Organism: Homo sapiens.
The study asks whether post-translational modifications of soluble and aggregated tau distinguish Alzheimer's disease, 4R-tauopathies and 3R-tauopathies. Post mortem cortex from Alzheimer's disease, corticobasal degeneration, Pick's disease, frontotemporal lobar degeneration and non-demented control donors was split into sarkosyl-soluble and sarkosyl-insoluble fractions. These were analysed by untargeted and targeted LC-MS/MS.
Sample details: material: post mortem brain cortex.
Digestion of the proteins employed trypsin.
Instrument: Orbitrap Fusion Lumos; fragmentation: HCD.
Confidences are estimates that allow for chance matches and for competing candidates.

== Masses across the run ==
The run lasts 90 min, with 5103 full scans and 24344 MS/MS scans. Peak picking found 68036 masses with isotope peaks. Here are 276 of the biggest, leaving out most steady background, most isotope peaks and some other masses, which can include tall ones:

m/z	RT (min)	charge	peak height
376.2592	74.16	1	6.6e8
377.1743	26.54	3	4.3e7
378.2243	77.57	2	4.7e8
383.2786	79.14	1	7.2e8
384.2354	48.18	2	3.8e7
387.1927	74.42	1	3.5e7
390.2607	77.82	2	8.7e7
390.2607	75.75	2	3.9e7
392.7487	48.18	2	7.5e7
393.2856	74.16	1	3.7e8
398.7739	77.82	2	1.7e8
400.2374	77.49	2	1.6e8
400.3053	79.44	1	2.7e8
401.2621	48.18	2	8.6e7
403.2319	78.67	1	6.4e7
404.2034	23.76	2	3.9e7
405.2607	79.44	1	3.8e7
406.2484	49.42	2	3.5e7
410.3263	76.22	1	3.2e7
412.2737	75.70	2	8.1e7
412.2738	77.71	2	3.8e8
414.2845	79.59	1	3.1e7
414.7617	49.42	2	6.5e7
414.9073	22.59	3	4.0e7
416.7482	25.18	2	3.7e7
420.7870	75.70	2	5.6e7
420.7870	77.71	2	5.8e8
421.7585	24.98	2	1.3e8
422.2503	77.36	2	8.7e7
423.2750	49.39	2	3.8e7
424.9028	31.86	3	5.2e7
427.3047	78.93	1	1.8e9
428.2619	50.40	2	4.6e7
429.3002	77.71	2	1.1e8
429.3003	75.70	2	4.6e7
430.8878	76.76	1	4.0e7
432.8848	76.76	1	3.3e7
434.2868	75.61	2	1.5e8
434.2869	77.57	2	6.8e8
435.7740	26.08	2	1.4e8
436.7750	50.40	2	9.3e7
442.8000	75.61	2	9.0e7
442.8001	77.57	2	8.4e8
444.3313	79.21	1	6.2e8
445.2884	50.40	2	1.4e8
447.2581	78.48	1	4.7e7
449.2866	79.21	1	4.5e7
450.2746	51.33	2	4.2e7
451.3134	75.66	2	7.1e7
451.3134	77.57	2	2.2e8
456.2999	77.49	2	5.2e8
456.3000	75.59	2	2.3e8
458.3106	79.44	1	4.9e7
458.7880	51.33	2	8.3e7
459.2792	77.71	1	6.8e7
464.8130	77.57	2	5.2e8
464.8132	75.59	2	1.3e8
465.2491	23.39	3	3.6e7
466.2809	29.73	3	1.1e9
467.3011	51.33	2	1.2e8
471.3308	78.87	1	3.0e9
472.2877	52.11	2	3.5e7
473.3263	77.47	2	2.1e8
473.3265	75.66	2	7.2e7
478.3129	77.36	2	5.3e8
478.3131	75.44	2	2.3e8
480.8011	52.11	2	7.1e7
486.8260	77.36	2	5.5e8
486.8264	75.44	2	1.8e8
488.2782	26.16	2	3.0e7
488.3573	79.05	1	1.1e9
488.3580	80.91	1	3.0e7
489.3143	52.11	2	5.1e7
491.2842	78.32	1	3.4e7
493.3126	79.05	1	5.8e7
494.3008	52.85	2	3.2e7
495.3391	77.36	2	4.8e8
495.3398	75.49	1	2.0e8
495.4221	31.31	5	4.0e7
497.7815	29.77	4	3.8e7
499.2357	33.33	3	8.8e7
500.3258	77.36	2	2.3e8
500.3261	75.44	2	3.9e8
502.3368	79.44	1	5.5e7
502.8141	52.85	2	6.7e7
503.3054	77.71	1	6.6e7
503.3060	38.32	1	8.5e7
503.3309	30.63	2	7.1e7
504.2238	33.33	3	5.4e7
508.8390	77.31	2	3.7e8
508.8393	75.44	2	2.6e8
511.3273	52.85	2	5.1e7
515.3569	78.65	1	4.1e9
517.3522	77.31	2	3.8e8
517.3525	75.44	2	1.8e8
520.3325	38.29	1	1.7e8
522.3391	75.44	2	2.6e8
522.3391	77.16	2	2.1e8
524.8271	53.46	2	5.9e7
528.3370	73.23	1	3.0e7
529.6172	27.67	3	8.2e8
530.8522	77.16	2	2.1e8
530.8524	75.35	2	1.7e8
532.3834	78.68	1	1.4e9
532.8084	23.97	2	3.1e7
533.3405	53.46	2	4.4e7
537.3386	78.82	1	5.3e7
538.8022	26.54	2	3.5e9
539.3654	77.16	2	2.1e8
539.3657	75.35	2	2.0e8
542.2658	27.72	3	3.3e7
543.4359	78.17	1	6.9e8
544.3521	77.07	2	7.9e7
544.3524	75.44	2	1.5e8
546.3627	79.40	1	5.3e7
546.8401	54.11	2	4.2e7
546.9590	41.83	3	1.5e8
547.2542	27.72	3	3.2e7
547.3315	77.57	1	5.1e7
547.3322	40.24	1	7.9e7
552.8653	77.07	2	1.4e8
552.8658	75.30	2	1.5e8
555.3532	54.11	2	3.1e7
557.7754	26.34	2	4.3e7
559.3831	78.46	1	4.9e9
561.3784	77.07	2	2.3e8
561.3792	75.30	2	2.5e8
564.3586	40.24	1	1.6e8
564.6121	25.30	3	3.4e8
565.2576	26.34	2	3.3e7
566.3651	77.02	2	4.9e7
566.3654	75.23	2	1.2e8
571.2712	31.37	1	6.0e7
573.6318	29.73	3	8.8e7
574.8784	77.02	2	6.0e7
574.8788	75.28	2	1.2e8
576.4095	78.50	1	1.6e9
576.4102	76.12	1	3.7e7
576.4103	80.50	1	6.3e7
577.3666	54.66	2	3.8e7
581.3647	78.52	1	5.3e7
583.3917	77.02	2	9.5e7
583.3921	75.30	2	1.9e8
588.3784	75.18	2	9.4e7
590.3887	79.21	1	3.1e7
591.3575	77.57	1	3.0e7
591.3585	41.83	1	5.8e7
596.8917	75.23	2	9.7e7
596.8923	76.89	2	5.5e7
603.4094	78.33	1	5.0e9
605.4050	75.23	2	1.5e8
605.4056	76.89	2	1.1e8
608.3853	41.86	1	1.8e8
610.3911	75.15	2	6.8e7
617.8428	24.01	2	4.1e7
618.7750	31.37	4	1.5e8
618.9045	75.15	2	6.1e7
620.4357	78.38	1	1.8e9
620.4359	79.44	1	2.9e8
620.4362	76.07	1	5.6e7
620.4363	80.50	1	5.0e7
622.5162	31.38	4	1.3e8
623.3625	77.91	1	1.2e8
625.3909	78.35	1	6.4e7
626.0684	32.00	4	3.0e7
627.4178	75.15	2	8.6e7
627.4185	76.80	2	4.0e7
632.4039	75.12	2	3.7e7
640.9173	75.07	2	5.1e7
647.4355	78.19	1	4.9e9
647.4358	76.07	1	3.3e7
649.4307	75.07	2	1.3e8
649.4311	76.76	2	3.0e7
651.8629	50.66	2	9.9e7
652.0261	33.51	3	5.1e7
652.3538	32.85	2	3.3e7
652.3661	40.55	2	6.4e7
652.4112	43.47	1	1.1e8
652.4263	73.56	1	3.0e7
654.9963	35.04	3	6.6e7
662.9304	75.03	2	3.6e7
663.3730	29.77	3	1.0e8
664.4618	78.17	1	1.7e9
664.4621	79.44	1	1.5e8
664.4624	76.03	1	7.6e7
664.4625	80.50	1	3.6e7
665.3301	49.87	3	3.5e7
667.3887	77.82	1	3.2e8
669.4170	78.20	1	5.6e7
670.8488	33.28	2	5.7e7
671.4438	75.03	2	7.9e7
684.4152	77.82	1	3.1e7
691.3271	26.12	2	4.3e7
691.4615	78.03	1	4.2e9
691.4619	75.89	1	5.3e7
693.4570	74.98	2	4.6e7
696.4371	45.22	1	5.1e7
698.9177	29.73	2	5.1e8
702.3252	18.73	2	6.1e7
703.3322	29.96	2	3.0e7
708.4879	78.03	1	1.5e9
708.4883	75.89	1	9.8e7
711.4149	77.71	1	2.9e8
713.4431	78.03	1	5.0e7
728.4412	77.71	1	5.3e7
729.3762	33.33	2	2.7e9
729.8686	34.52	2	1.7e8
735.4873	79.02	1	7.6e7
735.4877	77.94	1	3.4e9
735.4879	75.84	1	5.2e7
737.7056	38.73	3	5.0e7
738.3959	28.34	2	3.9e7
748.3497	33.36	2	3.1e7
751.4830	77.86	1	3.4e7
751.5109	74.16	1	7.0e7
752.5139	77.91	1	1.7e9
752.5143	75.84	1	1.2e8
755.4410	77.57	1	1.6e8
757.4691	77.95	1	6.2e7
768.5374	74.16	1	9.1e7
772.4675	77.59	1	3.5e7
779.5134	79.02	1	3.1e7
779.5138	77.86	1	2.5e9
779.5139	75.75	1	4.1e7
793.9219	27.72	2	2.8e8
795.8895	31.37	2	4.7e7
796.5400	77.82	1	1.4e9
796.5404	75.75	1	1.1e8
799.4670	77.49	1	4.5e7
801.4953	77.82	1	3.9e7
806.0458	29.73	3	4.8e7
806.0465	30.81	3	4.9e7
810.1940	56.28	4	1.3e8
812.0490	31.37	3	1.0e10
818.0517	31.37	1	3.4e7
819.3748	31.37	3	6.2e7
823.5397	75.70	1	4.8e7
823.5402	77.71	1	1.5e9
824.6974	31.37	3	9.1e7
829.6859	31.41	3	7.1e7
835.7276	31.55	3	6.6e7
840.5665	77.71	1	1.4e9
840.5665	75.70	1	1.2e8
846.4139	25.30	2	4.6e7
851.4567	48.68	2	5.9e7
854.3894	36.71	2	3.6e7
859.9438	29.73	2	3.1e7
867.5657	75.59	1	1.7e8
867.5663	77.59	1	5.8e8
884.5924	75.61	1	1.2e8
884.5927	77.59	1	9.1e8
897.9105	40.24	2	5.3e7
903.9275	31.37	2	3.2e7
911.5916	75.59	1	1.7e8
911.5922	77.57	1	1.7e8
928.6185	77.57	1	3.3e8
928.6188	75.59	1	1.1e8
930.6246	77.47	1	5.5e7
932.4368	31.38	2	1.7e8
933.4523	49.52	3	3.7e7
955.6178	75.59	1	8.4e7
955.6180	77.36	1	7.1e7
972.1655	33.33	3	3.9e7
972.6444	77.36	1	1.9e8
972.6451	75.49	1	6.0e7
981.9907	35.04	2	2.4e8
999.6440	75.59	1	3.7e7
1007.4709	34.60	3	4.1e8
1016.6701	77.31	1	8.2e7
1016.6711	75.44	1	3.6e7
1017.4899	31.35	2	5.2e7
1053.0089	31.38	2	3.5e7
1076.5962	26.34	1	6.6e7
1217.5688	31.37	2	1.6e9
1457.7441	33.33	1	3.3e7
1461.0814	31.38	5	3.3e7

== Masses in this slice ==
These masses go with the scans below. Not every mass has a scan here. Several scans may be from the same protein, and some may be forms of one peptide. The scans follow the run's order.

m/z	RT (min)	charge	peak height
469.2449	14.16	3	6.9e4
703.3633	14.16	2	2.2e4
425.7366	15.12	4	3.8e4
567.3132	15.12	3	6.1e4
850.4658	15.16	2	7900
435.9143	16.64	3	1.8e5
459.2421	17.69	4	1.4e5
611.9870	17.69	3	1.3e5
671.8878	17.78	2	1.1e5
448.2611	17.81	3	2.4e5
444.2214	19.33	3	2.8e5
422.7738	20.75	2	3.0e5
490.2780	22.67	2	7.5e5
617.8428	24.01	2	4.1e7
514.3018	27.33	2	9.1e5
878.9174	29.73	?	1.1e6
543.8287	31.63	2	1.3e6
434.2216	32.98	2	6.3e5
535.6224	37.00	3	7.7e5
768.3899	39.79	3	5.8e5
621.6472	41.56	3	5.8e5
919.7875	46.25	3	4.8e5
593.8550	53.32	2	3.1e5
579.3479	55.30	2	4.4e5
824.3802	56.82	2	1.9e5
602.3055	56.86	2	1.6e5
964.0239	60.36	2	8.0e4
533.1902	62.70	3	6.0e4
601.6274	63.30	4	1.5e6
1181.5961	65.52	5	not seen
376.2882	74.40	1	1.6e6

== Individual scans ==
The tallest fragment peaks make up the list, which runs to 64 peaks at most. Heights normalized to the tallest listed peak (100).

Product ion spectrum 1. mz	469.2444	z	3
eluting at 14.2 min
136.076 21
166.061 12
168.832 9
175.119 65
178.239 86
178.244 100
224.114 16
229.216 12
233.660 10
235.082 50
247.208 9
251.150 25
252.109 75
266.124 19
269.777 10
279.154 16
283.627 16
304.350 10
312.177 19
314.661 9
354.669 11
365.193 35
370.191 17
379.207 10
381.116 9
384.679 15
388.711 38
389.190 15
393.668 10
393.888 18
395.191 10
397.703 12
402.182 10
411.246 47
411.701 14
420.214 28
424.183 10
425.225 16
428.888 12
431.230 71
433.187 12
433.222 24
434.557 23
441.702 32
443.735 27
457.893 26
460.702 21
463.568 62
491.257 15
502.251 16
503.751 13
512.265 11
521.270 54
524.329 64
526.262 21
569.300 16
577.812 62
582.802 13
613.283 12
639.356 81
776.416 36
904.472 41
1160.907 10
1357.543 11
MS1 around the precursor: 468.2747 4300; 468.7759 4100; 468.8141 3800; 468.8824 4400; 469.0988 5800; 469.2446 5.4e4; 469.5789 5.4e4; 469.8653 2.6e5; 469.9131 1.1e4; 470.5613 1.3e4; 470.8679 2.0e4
Fragment ions:
mz,ion
175.119,y1 +R
312.177,y2 +H
411.246,y3 +V
524.329,y4 +I
639.356,y5 +D
776.416,y6 +H
388.711,y6^2+
904.472,y7 +Q
521.270,y8^2+ +H
577.812,y9^2+ +I
431.230,y10^3+ +H
252.109,b2 +NH
365.193,b3 +I
502.251,b4 +H
441.702,b7^2+ +QHD
443.735,y7-18^2+
512.265,y8-18^2+
569.300,y9-17^2+
235.082,b2-17
613.283,b5-17
433.187,b7-17^2+
224.114,a2
463.568,precursor-17^3+
251.150,internal-HI
266.124,internal-HQ
379.207,internal-IHQ
Call: NHIHQHDIVHR
Match probability: 99%

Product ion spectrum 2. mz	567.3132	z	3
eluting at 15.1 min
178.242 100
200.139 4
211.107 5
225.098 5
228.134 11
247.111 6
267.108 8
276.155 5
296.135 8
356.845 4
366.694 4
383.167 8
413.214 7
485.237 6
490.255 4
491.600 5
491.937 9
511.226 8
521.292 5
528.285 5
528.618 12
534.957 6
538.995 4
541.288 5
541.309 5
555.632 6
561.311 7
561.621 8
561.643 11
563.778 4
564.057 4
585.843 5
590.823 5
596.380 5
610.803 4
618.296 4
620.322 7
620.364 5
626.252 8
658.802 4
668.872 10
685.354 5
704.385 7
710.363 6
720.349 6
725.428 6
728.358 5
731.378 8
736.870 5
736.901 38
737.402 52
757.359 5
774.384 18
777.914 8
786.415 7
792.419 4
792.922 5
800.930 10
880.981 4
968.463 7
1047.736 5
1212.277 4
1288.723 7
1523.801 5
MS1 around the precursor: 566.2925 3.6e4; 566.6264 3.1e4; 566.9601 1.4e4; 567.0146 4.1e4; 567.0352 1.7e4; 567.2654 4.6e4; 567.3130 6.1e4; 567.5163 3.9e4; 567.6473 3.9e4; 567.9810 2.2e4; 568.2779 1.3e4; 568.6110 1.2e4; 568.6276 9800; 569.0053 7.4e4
Fragment ions:
mz,ion
276.155,y2 +EK
413.214,y3 +H
541.309,y4 +K
725.428,y6 +AL
736.901,y12^2+
491.600,y12^3+
800.930,y13^2+ +Q
228.134,b2 +VQ
521.292,b4 +HR
620.364,b5 +V
792.419,y13-17^2+
211.107,b2-17
200.139,a2
561.311,precursor-18^3+
561.643,precursor-18^3+ 13C
737.402,y12^2+ 13C
792.922,y13-17^2+ 13C
Call: VQHRVPEEALKHEK
Match probability: 99%

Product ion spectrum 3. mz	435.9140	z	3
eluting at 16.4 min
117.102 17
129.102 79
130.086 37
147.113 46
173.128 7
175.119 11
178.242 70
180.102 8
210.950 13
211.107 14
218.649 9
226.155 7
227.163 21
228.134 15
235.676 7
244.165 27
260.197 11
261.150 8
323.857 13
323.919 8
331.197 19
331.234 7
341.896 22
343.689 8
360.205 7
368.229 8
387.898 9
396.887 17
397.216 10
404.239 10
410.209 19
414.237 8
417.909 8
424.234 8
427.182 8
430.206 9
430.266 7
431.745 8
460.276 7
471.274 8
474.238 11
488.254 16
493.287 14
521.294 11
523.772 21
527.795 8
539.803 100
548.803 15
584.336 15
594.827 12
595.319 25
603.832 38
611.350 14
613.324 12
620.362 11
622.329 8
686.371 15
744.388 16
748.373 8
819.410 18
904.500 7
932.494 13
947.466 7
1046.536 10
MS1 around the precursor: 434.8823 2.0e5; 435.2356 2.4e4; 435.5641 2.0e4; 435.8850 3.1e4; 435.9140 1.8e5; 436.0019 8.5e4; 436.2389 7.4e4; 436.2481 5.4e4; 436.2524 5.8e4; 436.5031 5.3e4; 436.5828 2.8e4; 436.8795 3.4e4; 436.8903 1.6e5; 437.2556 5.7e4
Against scan 2, this peptide measures about 394.20 Da lighter. Recurring here: that scan's b2, b4 and b5. Moved by the same mass, divided by the ion's charge: that scan's y4 to 147.113 (y1 here), y6 to 331.234 (y3 here), y12^2+ to 539.803 (y9^2+ here), y12^3+ to 360.205 (y9^3+ here), y13^2+ to 603.832 (y10^2+ here).
Fragment ions:
mz,ion
147.113,y1 +K
260.197,y2 +L
331.234,y3 +A
460.276,y4 +E
686.371,y6 +PE
343.689,y6^2+
471.274,y8^2+ +RV
539.803,y9^2+ +H
360.205,y9^3+
603.832,y10^2+ +Q
228.134,b2 +VQ
521.294,b4 +HR
261.150,b4^2+
620.362,b5 +V
488.254,b8^2+ +PEE
1046.536,b9 +A
523.772,b9^2+
129.102,y1-18
130.086,y1-17
594.827,y10-18^2+
595.319,y10-17^2+
211.107,b2-17
427.182,internal-PEEA
Call: VQHRVPEEALK
Match probability: 99%

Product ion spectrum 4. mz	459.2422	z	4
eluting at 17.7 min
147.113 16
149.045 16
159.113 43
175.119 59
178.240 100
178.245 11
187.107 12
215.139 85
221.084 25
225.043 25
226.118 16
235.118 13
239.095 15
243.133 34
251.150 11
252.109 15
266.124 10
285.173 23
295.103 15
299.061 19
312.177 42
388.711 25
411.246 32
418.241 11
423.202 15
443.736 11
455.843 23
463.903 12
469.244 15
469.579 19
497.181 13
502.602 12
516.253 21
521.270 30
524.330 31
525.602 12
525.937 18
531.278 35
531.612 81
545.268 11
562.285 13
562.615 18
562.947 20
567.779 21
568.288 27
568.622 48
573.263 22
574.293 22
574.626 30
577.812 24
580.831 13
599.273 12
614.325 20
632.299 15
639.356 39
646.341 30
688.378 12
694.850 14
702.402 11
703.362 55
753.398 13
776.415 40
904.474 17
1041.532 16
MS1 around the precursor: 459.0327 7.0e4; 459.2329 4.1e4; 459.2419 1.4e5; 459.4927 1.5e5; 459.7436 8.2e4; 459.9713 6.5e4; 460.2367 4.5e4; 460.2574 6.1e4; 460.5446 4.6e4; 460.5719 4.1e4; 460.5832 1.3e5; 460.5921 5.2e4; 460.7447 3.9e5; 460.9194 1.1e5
Against scan 1, the neutral mass is about 428.23 Da heavier. The peaks in common include that scan's y3, y4, y5, y6, y6^2+, y7, y8^2+ and y9^2+.
Fragment ions:
mz,ion
175.119,y1 +R
312.177,y2 +H
411.246,y3 +V
524.330,y4 +I
639.356,y5 +D
776.415,y6 +H
388.711,y6^2+
904.474,y7 +Q
1041.532,y8 +H
521.270,y8^2+
577.812,y9^2+ +I
646.341,y10^2+ +H
703.362,y11^2+ +N
469.244,y11^3+
531.278,y13^3+ +SV
574.293,y14^3+ +E
243.133,b2 +LE
443.736,y7-18^2+
694.850,y11-17^2+
215.139,a2
159.113,internal-SV-28
187.107,internal-SV
251.150,internal-HI
252.109,internal-NH
266.124,internal-HQ
469.579,y11^3+ 13C
574.626,y14^3+ 13C
Call: LESVNHIHQHDIVHR
Match probability: 99%

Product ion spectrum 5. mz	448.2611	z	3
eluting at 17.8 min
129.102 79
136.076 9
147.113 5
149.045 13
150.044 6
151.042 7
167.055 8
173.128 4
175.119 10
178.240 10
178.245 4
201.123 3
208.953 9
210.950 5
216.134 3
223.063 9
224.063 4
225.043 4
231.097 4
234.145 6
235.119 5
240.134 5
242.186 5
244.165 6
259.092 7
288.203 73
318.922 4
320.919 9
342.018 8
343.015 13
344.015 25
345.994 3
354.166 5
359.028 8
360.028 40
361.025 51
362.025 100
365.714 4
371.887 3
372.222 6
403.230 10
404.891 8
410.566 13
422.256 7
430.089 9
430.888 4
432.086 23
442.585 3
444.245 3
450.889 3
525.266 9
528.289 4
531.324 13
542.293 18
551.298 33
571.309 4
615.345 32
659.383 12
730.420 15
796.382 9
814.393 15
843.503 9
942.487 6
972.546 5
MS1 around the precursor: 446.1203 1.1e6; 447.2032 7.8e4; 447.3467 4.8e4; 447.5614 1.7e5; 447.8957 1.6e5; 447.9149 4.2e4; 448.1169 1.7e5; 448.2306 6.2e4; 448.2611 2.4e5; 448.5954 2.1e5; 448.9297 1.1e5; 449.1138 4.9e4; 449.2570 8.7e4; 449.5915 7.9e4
Fragment ions:
mz,ion
175.119,y1 +R
288.203,y2 +I
403.230,y3 +D
531.324,y4 +K
659.383,y5 +Q
730.420,y6 +A
365.714,y6^2+
843.503,y7 +L
422.256,y7^2+
972.546,y8 +E
551.298,y9^2+ +E
615.345,y10^2+ +K
410.566,y10^3+
242.186,b2 +LK
528.289,b9^2+
542.293,y9-18^2+
442.585,precursor-17^3+
Call: LKEELAQKDIR
Match probability: 99%

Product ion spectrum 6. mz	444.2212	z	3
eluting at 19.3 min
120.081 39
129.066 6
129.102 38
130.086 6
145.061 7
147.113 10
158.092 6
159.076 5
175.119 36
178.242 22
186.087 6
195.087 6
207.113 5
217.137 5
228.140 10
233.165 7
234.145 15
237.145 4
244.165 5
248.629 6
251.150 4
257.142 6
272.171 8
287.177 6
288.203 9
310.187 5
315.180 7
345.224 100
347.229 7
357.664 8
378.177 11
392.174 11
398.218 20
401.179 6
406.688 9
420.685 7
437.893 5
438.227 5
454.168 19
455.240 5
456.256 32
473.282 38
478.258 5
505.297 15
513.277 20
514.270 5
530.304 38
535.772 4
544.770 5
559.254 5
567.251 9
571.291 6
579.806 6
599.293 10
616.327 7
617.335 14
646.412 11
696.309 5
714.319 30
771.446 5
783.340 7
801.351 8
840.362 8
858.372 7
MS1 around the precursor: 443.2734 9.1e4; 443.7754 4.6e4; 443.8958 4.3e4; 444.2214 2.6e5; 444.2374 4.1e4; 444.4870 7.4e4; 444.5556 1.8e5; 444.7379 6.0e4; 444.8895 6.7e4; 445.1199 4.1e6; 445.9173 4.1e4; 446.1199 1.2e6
Fragment ions:
mz,ion
175.119,y1 +R
288.203,y2 +L
345.224,y3 +G
473.282,y4 +Q
237.145,y4^2+
530.304,y5 +G
617.335,y6 +S
398.218,b3 +FLH
455.240,b4 +G
599.293,b6 +SG
714.319,b7 +D
357.664,b7^2+
801.351,b8 +S
401.179,b8^2+
858.372,b9 +G
158.092,y1-17
456.256,y4-17
513.277,y5-17
257.142,y5-17^2+
696.309,b7-18
783.340,b8-18
392.174,b8-18^2+
840.362,b9-18
420.685,b9-18^2+
233.165,a2
145.061,internal-GS
186.087,internal-GQ
195.087,internal-HG
251.150,internal-LH
120.081,immonium F
Call: FLHGSGDSGQGLR
Match probability: 99%

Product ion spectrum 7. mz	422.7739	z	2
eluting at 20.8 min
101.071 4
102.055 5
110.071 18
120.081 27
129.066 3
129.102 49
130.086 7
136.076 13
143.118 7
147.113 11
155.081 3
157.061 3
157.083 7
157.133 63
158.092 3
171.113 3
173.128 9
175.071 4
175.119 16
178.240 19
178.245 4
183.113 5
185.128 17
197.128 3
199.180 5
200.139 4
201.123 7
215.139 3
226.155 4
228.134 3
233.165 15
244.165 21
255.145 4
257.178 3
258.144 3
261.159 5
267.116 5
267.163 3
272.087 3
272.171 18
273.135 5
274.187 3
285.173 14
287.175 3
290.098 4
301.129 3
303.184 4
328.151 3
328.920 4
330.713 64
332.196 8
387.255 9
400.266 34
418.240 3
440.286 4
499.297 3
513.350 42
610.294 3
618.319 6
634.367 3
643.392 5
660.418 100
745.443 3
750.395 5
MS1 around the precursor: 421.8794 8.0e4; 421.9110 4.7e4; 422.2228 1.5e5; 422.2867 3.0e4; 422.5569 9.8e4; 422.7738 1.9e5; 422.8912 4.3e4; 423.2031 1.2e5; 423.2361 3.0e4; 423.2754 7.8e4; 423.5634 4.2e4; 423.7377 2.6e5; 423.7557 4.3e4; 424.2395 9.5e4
Fragment ions:
mz,ion
175.119,y1 +R
272.171,y2 +P
400.266,y3 +K
513.350,y4 +I
257.178,y4^2+
660.418,y5 +F
330.713,y5^2+
387.255,y6^2+ +I
185.128,b2 +AI
332.196,b3 +F
158.092,y1-17
255.145,y2-17
643.392,y5-17
157.133,a2
226.155,internal-KP
233.165,internal-IF-28
261.159,internal-IF
120.081,immonium F
Call: AIFIKPR
Match probability: 99%

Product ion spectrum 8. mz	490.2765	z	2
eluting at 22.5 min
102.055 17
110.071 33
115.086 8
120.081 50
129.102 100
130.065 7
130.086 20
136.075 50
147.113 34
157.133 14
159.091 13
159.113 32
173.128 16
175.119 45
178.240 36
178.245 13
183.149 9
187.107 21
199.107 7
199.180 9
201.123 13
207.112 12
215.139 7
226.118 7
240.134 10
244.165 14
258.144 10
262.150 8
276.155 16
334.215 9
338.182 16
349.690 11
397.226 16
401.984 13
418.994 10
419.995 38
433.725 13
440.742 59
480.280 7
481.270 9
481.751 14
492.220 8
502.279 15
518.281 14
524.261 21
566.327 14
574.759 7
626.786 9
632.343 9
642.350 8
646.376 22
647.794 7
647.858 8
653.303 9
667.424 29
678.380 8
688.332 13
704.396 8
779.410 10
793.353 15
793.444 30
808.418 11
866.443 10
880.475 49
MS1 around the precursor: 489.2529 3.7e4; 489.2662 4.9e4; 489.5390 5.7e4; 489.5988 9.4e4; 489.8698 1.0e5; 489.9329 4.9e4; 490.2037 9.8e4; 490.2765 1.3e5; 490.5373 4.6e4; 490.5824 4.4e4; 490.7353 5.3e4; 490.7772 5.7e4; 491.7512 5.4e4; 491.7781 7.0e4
Fragment ions:
mz,ion
147.113,y1 +K
276.155,y2 +E
518.281,y4 +LE
646.376,y5 +K
793.444,y6 +F
397.226,y6^2+
880.475,y7 +S
440.742,y7^2+
187.107,b2 +VS
704.396,b6
129.102,y1-18
130.086,y1-17
258.144,y2-18
159.113,a2
481.270,precursor-18^2+
102.055,immonium E
120.081,immonium F
Call: VSFKLEEK
Match probability: 99%

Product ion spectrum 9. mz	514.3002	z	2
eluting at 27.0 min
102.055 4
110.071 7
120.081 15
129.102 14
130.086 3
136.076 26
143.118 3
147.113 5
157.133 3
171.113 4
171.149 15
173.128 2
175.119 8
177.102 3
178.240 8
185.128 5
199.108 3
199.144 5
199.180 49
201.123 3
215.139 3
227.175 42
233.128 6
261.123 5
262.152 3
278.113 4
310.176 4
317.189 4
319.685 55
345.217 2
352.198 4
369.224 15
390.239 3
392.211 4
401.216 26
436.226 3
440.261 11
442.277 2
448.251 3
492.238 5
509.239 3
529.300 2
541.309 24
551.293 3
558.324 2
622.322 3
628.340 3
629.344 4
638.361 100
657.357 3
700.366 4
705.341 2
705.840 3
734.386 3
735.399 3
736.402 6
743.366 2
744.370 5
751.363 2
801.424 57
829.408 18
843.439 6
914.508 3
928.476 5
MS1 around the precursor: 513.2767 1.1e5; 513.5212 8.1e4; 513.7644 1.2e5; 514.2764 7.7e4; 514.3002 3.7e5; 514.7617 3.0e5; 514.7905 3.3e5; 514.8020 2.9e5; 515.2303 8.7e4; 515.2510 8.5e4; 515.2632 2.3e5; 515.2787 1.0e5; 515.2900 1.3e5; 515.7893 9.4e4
Fragment ions:
mz,ion
175.119,y1 +R
369.224,y3 +PP
440.261,y4 +A
541.309,y5 +T
638.361,y6 +P
319.685,y6^2+
801.424,y7 +Y
401.216,y7^2+
914.508,y8 +I
227.175,b2 +II
390.239,b3 +Y
352.198,y3-17
262.152,y5-18^2+
392.211,y7-18^2+
199.180,a2
171.113,internal-PT-28
199.108,internal-PT
233.128,internal-YP-28
261.123,internal-YP
136.076,immonium Y
Call: IIYPTAPPR
Match probability: 99%

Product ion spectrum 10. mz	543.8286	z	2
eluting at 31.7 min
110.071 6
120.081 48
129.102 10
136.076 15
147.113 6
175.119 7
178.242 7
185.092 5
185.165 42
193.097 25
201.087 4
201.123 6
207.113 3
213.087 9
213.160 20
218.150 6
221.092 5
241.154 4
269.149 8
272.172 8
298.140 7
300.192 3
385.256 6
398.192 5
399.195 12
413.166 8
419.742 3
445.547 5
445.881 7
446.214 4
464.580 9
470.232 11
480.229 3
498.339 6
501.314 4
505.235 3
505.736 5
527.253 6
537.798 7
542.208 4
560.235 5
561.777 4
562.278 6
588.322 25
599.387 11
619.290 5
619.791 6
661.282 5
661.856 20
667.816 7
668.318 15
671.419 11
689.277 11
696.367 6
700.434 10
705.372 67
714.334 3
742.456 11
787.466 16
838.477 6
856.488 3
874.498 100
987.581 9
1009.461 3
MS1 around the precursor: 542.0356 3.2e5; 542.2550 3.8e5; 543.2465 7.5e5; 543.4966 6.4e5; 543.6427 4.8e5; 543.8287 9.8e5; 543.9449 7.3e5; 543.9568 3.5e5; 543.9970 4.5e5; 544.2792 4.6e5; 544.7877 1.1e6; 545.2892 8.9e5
Fragment ions:
mz,ion
175.119,y1 +R
272.172,y2 +P
385.256,y3 +L
498.339,y4 +L
599.387,y5 +T
700.434,y6 +T
787.466,y7 +S
874.498,y8 +S
987.581,y9 +L
213.160,b2 +VL
300.192,b3 +S
856.488,y8-18
185.165,a2
Call: VLSSTTLLPR
Match probability: 99%
Probably co-isolated: FPAEDEFPDLSAHNNHMAK [z=4] - y1 147.113, y2 218.150, b5 560.235, b6 689.277, y6 714.334, y9 1009.461

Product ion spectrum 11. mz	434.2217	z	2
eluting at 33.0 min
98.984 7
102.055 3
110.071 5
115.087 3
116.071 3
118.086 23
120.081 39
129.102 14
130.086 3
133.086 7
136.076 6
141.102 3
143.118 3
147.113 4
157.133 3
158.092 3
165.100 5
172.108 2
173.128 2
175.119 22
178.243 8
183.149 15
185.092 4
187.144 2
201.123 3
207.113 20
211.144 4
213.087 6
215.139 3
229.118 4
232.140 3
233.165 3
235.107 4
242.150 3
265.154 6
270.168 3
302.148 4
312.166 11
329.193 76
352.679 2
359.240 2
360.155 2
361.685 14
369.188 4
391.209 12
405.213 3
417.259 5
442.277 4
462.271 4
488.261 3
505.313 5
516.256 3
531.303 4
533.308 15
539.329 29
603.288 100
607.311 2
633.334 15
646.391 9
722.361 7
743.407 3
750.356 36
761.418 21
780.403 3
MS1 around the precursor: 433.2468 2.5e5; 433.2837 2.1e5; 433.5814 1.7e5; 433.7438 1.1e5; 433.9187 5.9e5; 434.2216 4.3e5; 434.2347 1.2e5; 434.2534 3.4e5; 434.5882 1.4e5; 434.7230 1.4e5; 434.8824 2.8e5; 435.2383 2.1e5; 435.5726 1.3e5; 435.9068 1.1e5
Fragment ions:
mz,ion
118.086,y1 +V
265.154,y2 +F
633.334,y5 +RPD
780.403,y6 +F
235.107,b2 +SF
391.209,b3 +R
488.261,b4 +P
603.288,b5 +D
302.148,b5^2+
750.356,b6 +F
207.113,a2
722.361,a6
185.092,internal-PD-28
213.087,internal-PD
360.155,internal-PDF
369.188,internal-RPD
516.256,internal-FRPD
120.081,immonium F
Call: SFRPDFV
Match probability: 98%

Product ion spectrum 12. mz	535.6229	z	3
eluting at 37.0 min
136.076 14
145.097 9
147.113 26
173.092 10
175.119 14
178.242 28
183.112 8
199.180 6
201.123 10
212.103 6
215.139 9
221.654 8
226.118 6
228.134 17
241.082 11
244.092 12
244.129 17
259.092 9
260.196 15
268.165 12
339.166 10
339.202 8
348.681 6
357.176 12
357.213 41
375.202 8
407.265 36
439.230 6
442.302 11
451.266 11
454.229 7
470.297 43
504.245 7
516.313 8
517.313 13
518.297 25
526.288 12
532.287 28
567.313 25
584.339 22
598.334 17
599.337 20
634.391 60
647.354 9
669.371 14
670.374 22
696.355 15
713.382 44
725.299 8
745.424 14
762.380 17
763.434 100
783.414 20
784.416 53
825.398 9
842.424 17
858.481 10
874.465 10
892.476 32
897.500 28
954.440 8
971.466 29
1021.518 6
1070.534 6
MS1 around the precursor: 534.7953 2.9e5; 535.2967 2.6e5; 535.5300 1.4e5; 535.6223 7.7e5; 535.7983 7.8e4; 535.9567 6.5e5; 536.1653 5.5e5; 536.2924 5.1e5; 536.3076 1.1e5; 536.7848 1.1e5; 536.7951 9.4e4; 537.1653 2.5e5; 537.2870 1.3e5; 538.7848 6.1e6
Fragment ions:
mz,ion
147.113,y1 +K
260.196,y2 +L
407.265,y3 +F
268.165,y4^2+ +Q
634.391,y5 +V
763.434,y6 +E
892.476,y7 +E
1021.518,y8 +E
244.129,b2 +KD
357.213,b3 +I
470.297,b4 +I
584.339,b5 +N
713.382,b6 +E
842.424,b7 +E
971.466,b8 +E
1070.534,b9 +V
517.313,y4-18
518.297,y4-17
745.424,y6-18
874.465,y7-18
226.118,b2-18
339.202,b3-18
567.313,b5-17
696.355,b6-17
348.681,b6-17^2+
825.398,b7-17
954.440,b8-17
442.302,a4
228.134,internal-IN
241.082,internal-EE-18
244.092,internal-NE
259.092,internal-EE
339.166,internal-INE-18
357.176,internal-INE
375.202,internal-VQF
504.245,internal-EVQF
Call: KDIINEEEVQFLK
Match probability: 99%

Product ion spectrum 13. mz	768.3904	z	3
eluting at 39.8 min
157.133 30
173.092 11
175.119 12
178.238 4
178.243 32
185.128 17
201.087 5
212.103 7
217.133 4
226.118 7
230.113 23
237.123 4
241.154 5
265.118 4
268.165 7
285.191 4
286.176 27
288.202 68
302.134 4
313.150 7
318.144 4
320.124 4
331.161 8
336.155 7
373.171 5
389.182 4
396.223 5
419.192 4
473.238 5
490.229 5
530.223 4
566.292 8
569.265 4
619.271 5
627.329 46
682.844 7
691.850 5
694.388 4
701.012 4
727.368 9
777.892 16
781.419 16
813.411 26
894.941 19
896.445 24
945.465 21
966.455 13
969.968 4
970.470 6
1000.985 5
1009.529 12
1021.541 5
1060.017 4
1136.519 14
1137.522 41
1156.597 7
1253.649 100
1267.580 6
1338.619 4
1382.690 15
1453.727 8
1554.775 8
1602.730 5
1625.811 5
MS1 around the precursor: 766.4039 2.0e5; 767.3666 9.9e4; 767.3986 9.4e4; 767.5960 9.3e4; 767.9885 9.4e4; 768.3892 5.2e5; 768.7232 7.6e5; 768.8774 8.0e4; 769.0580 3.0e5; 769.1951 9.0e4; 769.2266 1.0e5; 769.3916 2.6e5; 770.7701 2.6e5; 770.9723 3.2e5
Fragment ions:
mz,ion
175.119,y1 +R
288.202,y2 +I
566.292,y4 +YD
694.388,y5 +K
781.419,y6 +S
896.445,y7 +D
1009.529,y8 +I
1156.597,y9 +F
1253.649,y10 +P
627.329,y10^2+
1382.690,y11 +E
691.850,y11^2+
1453.727,y12 +A
727.368,y12^2+
1554.775,y13 +T
777.892,y13^2+
1625.811,y14 +A
813.411,y14^2+
894.941,y15^2+ +Y
945.465,y16^2+ +T
1060.017,y18^2+ +TQ
185.128,b2 +AL
286.176,b3 +T
682.844,y11-18^2+
1000.985,y17-17^2+
268.165,b3-18
396.223,b4-18
157.133,a2
173.092,internal-AT
201.087,internal-AE
212.103,internal-TQ-18
230.113,internal-TQ
237.123,internal-TY-28
265.118,internal-TY
302.134,internal-TAE
313.150,internal-TQT-18
318.144,internal-TYA-18
331.161,internal-TQT
336.155,internal-TYA
373.171,internal-ATAE
473.238,internal-PFID
Call: ALTQTYATAEPFIDSKYDIR
Match probability: 99%

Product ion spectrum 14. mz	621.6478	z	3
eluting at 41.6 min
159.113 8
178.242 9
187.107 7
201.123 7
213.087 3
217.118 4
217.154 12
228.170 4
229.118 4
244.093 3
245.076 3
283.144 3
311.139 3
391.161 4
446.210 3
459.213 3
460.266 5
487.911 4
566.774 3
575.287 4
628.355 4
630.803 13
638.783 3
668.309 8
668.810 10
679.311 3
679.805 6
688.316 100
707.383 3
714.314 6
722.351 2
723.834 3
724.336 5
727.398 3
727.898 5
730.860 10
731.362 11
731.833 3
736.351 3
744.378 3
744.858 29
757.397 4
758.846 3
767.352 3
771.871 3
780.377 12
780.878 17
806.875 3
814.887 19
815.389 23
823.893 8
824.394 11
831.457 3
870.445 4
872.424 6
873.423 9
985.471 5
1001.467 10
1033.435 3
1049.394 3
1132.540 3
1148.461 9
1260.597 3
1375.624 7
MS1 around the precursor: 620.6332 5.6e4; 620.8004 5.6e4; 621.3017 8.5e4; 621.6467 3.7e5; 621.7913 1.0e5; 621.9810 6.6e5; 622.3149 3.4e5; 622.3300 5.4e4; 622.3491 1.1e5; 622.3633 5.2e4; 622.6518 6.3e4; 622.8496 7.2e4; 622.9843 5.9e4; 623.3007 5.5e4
Fragment ions:
mz,ion
217.154,y2 +VV
228.170,b2 +VK
707.383,b6
870.445,b7 +Y
985.471,b8 +D
1132.540,b9 +F
566.774,b9^2+
1260.597,b10 +Q
630.803,b10^2+
1375.624,b11 +D
688.316,b11^2+
744.858,b12^2+ +I
780.377,b13^2+ +A
823.893,b14^2+ +S
873.423,b15^2+ +V
679.311,b11-18^2+
679.805,b11-17^2+
736.351,b12-17^2+
771.871,b13-17^2+
814.887,b14-18^2+
159.113,internal-SV-28
187.107,internal-SV
201.123,internal-VE-28
229.118,internal-VE
244.093,internal-EN
391.161,internal-DFQ
780.878,b13^2+ 13C
815.389,b14-18^2+ 13C
824.394,b14^2+ 13C
Call: VKVENHYDFQDIASVV
Match probability: 99%

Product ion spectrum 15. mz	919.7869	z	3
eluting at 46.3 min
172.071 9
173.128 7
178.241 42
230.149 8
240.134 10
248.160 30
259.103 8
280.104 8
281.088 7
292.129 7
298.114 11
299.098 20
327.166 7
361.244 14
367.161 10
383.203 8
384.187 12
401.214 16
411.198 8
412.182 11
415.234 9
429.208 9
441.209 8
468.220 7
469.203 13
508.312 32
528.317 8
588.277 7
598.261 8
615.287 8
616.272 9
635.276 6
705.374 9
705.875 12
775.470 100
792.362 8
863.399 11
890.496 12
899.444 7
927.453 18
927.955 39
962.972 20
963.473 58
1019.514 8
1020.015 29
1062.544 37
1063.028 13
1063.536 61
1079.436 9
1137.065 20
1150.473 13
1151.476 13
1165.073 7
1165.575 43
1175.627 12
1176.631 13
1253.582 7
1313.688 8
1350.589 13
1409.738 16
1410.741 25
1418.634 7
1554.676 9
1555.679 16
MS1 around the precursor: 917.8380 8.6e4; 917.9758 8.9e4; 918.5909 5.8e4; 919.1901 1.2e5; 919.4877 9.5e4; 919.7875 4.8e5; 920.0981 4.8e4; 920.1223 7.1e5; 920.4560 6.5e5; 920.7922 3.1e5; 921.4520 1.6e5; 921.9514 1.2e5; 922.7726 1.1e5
Fragment ions:
mz,ion
248.160,y2 +TK
361.244,y3 +I
508.312,y4 +F
775.470,y7 +PGI
890.496,y8 +D
1062.544,y10 +GD
1175.627,y11 +I
1409.738,y13 +PH
705.374,y13^2+
927.453,y18^2+
962.972,y19^2+ +A
1019.514,y20^2+ +I
1063.028,y21^2+ +S
1165.073,y23^2+ +GF
172.071,b2 +GN
259.103,b3 +S
429.208,b5 +GL
230.149,y2-18
298.114,b4-18
299.098,b4-17
411.198,b5-18
412.182,b5-17
468.220,b6-18
469.203,b6-17
615.287,b7-18
616.272,b7-17
401.214,a5
292.129,internal-GFS
415.234,internal-PGIF
528.317,internal-PGIFI
635.276,internal-PHIGDD
705.875,y13^2+ 13C
927.955,y18^2+ 13C
1176.631,y11 13C
1410.741,y13 13C
Call: GNSGLGFSIAGGTDNPHIGDDPGIFITK
Match probability: 99%

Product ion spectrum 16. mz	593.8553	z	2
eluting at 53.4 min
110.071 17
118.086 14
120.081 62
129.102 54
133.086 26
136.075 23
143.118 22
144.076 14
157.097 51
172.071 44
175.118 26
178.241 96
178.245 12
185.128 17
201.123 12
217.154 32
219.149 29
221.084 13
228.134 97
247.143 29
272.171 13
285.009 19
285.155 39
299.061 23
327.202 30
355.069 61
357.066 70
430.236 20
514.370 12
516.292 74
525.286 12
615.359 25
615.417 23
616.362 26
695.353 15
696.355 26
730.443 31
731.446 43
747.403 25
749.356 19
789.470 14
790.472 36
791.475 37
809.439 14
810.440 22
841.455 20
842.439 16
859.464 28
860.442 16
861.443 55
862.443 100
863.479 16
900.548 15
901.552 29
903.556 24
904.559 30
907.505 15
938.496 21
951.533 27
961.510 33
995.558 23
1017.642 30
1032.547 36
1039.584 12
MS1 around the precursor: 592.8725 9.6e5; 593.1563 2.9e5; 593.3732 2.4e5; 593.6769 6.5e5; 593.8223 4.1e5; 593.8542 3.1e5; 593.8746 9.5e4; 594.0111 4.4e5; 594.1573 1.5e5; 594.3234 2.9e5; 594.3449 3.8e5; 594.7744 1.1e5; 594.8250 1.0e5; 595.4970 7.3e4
Fragment ions: none made
Call: none found

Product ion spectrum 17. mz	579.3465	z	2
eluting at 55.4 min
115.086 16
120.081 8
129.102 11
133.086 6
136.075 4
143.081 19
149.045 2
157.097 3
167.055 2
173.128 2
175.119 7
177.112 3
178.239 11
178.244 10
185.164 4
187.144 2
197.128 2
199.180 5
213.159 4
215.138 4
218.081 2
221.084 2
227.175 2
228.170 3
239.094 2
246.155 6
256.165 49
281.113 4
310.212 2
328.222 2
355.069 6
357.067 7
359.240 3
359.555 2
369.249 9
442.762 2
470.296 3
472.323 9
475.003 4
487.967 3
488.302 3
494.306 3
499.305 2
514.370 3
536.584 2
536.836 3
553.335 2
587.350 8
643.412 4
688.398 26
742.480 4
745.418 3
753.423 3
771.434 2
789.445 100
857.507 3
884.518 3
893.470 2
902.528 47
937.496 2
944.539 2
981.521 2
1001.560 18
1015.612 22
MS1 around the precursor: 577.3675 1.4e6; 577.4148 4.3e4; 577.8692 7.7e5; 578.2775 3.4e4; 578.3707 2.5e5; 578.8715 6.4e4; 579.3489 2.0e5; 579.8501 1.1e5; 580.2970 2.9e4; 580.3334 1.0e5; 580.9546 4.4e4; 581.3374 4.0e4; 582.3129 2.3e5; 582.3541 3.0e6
Fragment ions:
mz,ion
175.119,y1 +R
246.155,y2 +A
359.240,y3 +L
472.323,y4 +L
587.350,y5 +D
688.398,y6 +T
789.445,y7 +T
902.528,y8 +I
1015.612,y9 +L
143.081,b1 +[Carbamyl]-V
256.165,b2 +L
369.249,b3 +I
470.296,b4 +T
771.434,y7-18
884.518,y8-18
442.762,y8-18^2+
499.305,y9-18^2+
553.335,b5-18
115.086,a1
228.170,a2
187.144,internal-IT-28
197.128,internal-IT-18
199.180,internal-LI-28
215.138,internal-IT
227.175,internal-LI
310.212,internal-LIT-18
328.222,internal-LIT
Call: [Carbamyl]-VLITTDLLAR
Match probability: 85%

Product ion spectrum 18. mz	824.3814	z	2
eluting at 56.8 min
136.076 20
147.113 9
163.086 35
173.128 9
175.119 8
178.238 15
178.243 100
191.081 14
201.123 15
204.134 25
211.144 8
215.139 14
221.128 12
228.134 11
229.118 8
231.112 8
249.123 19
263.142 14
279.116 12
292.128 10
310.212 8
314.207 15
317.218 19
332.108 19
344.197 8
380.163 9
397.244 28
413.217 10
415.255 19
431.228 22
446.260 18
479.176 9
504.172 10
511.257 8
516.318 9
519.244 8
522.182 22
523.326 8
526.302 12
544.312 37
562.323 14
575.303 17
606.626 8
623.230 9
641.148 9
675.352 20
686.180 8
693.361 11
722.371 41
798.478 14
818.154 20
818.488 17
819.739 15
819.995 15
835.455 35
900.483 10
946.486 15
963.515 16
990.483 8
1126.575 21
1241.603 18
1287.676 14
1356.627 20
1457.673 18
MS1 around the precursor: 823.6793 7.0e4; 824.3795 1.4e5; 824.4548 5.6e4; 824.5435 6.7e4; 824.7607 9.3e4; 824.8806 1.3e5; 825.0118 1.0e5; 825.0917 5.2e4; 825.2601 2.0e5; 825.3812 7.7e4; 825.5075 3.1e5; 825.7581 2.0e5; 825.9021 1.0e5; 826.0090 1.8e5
Fragment ions:
mz,ion
147.113,y1 +K
204.134,y2 +G
317.218,y3 +L
446.260,y4 +E
575.303,y5 +E
722.371,y6 +F
835.455,y7 +L
963.515,y8 +Q
1126.575,y9 +Y
1241.603,y10 +D
1356.627,y11 +D
1457.673,y12 +T
191.081,b1 +[Carbamyl]-F
292.128,b2 +T
522.182,b4 +DD
946.486,y8-17
504.172,b4-18
163.086,a1
332.108,internal-TDD
519.244,internal-LFEE
136.076,immonium Y
Call: [Carbamyl]-FTDDYQLFEELGK
Match probability: 85%

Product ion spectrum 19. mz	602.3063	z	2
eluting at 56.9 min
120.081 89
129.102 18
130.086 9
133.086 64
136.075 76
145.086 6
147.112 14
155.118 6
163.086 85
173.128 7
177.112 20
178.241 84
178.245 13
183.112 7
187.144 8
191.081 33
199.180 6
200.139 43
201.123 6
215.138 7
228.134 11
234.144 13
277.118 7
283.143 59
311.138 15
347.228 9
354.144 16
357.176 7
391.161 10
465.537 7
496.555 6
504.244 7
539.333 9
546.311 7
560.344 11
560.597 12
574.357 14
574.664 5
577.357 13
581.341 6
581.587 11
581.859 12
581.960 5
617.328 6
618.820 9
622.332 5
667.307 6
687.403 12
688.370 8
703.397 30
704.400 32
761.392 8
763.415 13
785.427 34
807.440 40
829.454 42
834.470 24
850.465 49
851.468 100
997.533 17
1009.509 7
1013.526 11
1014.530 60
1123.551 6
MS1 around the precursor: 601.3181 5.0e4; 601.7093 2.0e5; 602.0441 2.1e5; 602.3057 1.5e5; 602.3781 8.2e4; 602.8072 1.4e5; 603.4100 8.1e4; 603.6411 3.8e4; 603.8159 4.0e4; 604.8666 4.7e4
Fragment ions:
mz,ion
147.112,y1 +K
234.144,y2 +S
347.228,y3 +L
574.357,y5 +NL
703.397,y6 +E
850.465,y7 +F
1013.526,y8 +Y
191.081,b1 +[Carbamyl]-F
354.144,b2 +Y
129.102,y1-18
130.086,y1-17
163.086,a1
357.176,internal-ENL
391.161,internal-FEN
504.244,internal-FENL
120.081,immonium F
136.075,immonium Y
Call: [Carbamyl]-FYFENLLSK
Match probability: 85%

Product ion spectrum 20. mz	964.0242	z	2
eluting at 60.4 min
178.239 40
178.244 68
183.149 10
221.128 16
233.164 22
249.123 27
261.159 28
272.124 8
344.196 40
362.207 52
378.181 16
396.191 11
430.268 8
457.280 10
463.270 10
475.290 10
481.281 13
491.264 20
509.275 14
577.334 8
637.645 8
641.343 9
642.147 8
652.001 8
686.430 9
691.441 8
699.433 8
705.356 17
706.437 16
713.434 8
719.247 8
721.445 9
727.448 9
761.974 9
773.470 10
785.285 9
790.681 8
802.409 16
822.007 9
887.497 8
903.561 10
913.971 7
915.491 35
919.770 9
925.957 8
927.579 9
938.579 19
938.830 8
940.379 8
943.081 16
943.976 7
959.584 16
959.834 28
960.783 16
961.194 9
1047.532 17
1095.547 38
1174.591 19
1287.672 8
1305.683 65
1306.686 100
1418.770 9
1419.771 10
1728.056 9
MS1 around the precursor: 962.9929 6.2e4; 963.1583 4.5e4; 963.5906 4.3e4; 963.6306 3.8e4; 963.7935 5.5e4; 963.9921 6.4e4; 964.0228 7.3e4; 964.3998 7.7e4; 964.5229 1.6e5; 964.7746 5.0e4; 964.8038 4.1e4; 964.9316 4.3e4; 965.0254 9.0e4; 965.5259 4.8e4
Fragment ions:
mz,ion
641.343,y5
1095.547,y9
1305.683,y11 +PL
1418.770,y12 +L
261.159,b2 +LF
362.207,b3 +T
509.275,b4 +F
1287.672,y11-18
344.196,b3-18
491.264,b4-18
233.164,a2
481.281,a4
378.181,internal-FTF-18
396.191,internal-FTF
705.356,internal-PEIDHI
1306.686,y11 13C
1419.771,y12 13C
Call: LFTFLPLPEIDHIMQL
Match probability: 90%

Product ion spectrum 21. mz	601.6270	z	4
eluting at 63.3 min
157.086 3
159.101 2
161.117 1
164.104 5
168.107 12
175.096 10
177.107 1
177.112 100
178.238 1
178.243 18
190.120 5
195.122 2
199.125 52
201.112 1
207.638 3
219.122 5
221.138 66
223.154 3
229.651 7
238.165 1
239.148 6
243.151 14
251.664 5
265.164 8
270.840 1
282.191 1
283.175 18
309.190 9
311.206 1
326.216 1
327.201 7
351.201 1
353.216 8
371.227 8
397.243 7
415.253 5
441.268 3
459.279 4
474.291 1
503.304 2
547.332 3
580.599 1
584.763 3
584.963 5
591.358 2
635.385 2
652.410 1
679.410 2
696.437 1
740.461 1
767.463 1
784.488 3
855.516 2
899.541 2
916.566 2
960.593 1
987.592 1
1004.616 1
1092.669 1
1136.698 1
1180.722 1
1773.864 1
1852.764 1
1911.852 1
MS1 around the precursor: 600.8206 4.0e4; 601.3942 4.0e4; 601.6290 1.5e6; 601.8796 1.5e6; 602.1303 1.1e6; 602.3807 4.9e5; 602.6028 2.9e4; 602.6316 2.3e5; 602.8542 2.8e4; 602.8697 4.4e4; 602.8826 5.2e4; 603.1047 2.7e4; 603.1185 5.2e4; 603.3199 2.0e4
Fragment ions: none made
Call: unidentified

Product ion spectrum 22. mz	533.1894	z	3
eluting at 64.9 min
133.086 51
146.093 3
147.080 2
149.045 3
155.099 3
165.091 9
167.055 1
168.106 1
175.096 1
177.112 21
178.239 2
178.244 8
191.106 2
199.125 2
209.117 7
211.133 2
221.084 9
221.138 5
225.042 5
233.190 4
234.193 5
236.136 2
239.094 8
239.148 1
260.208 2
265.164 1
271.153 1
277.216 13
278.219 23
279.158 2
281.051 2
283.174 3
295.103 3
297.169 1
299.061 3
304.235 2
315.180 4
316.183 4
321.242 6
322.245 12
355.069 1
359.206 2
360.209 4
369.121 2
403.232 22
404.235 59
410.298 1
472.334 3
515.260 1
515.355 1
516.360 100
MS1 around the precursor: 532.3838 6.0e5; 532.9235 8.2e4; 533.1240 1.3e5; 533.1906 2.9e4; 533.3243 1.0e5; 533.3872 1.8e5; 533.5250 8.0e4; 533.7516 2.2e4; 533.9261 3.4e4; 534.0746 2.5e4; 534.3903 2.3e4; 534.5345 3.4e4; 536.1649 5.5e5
Fragment ions: none made
Call: no reliable match

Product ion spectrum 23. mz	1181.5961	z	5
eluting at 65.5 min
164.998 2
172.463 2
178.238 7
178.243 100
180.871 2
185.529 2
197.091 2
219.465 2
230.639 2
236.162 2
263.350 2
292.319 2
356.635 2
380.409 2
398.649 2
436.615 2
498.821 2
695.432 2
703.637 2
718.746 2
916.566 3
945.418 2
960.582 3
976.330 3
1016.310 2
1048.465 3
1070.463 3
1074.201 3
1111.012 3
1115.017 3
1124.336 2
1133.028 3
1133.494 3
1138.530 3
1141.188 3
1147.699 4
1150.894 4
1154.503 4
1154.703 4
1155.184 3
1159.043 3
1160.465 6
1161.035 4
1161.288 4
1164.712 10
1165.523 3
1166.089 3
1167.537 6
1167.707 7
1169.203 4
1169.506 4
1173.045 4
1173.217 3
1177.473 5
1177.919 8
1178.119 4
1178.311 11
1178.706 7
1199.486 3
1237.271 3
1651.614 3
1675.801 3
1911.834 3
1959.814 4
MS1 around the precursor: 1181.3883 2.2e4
Fragment ions: none made
Call: unidentified

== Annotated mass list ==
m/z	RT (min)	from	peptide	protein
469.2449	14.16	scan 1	NHIHQHDIVHR	CAMK2G
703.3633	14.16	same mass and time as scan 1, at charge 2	NHIHQHDIVHR	CAMK2G
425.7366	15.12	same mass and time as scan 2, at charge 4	VQHRVPEEALKHEK	CEP170B
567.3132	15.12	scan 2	VQHRVPEEALKHEK	CEP170B
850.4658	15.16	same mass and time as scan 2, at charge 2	VQHRVPEEALKHEK	CEP170B
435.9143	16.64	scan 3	VQHRVPEEALK	CEP170B
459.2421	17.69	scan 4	LESVNHIHQHDIVHR	CAMK2G
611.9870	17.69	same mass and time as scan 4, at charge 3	LESVNHIHQHDIVHR	CAMK2G
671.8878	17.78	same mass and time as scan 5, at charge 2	LKEELAQKDIR	CORO2B
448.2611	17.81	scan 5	LKEELAQKDIR	CORO2B
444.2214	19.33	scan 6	FLHGSGDSGQGLR	LYPLAL1
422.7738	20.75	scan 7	AIFIKPR	DLG2
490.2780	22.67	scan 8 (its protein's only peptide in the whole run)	VSFKLEEK	SPRYD4 (rests on one peptide)
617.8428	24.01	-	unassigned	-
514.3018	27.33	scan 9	IIYPTAPPR	LYPLAL1
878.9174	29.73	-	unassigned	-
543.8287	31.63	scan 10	VLSSTTLLPR	PALM
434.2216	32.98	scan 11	SFRPDFV	SYN2
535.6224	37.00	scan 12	KDIINEEEVQFLK	AARS1
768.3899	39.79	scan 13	ALTQTYATAEPFIDSKYDIR	SYN2
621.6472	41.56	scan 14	VKVENHYDFQDIASVV	SYN2
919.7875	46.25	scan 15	GNSGLGFSIAGGTDNPHIGDDPGIFITK	DLG2
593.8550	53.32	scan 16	unassigned	-
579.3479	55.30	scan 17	[Carbamyl]-VLITTDLLAR	EIF4A2 (or a close relative)
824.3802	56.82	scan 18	[Carbamyl]-FTDDYQLFEELGK	CAMK2G
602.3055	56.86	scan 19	[Carbamyl]-FYFENLLSK	CAMK2G
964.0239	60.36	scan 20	LFTFLPLPEIDHIMQL	YARS2
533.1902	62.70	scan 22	unassigned	-
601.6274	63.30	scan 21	unassigned	-
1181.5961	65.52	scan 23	unassigned	-
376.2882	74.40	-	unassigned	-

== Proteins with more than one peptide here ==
- Scans 1, 4, 18 and 19: 4 peptides of Calcium/calmodulin-dependent protein kinase type II subunit gamma (CAMK2G, Q13555). These scans cover residues 10-22, 121-135 and 477-485 of its 558 residues.
- Scans 2 and 3: 2 peptides of Centrosomal protein of 170 kDa protein B (CEP170B, Q9Y4F5). These scans cover residues 101-114 of its 1589 residues.
- Scans 6 and 9: 2 peptides of Lysophospholipase-like protein 1 (LYPLAL1, Q5VWZ2). These scans cover residues 26-38 and 56-64 of its 237 residues.
- Scans 7 and 15: 2 peptides of Disks large homolog 2 (DLG2, Q15700). These scans cover residues 104-131 and 793-799 of its 870 residues.
- Scans 11, 13 and 14: 3 peptides of Synapsin-2 (SYN2, Q92777). These scans cover residues 177-183 and 280-315 of its 582 residues.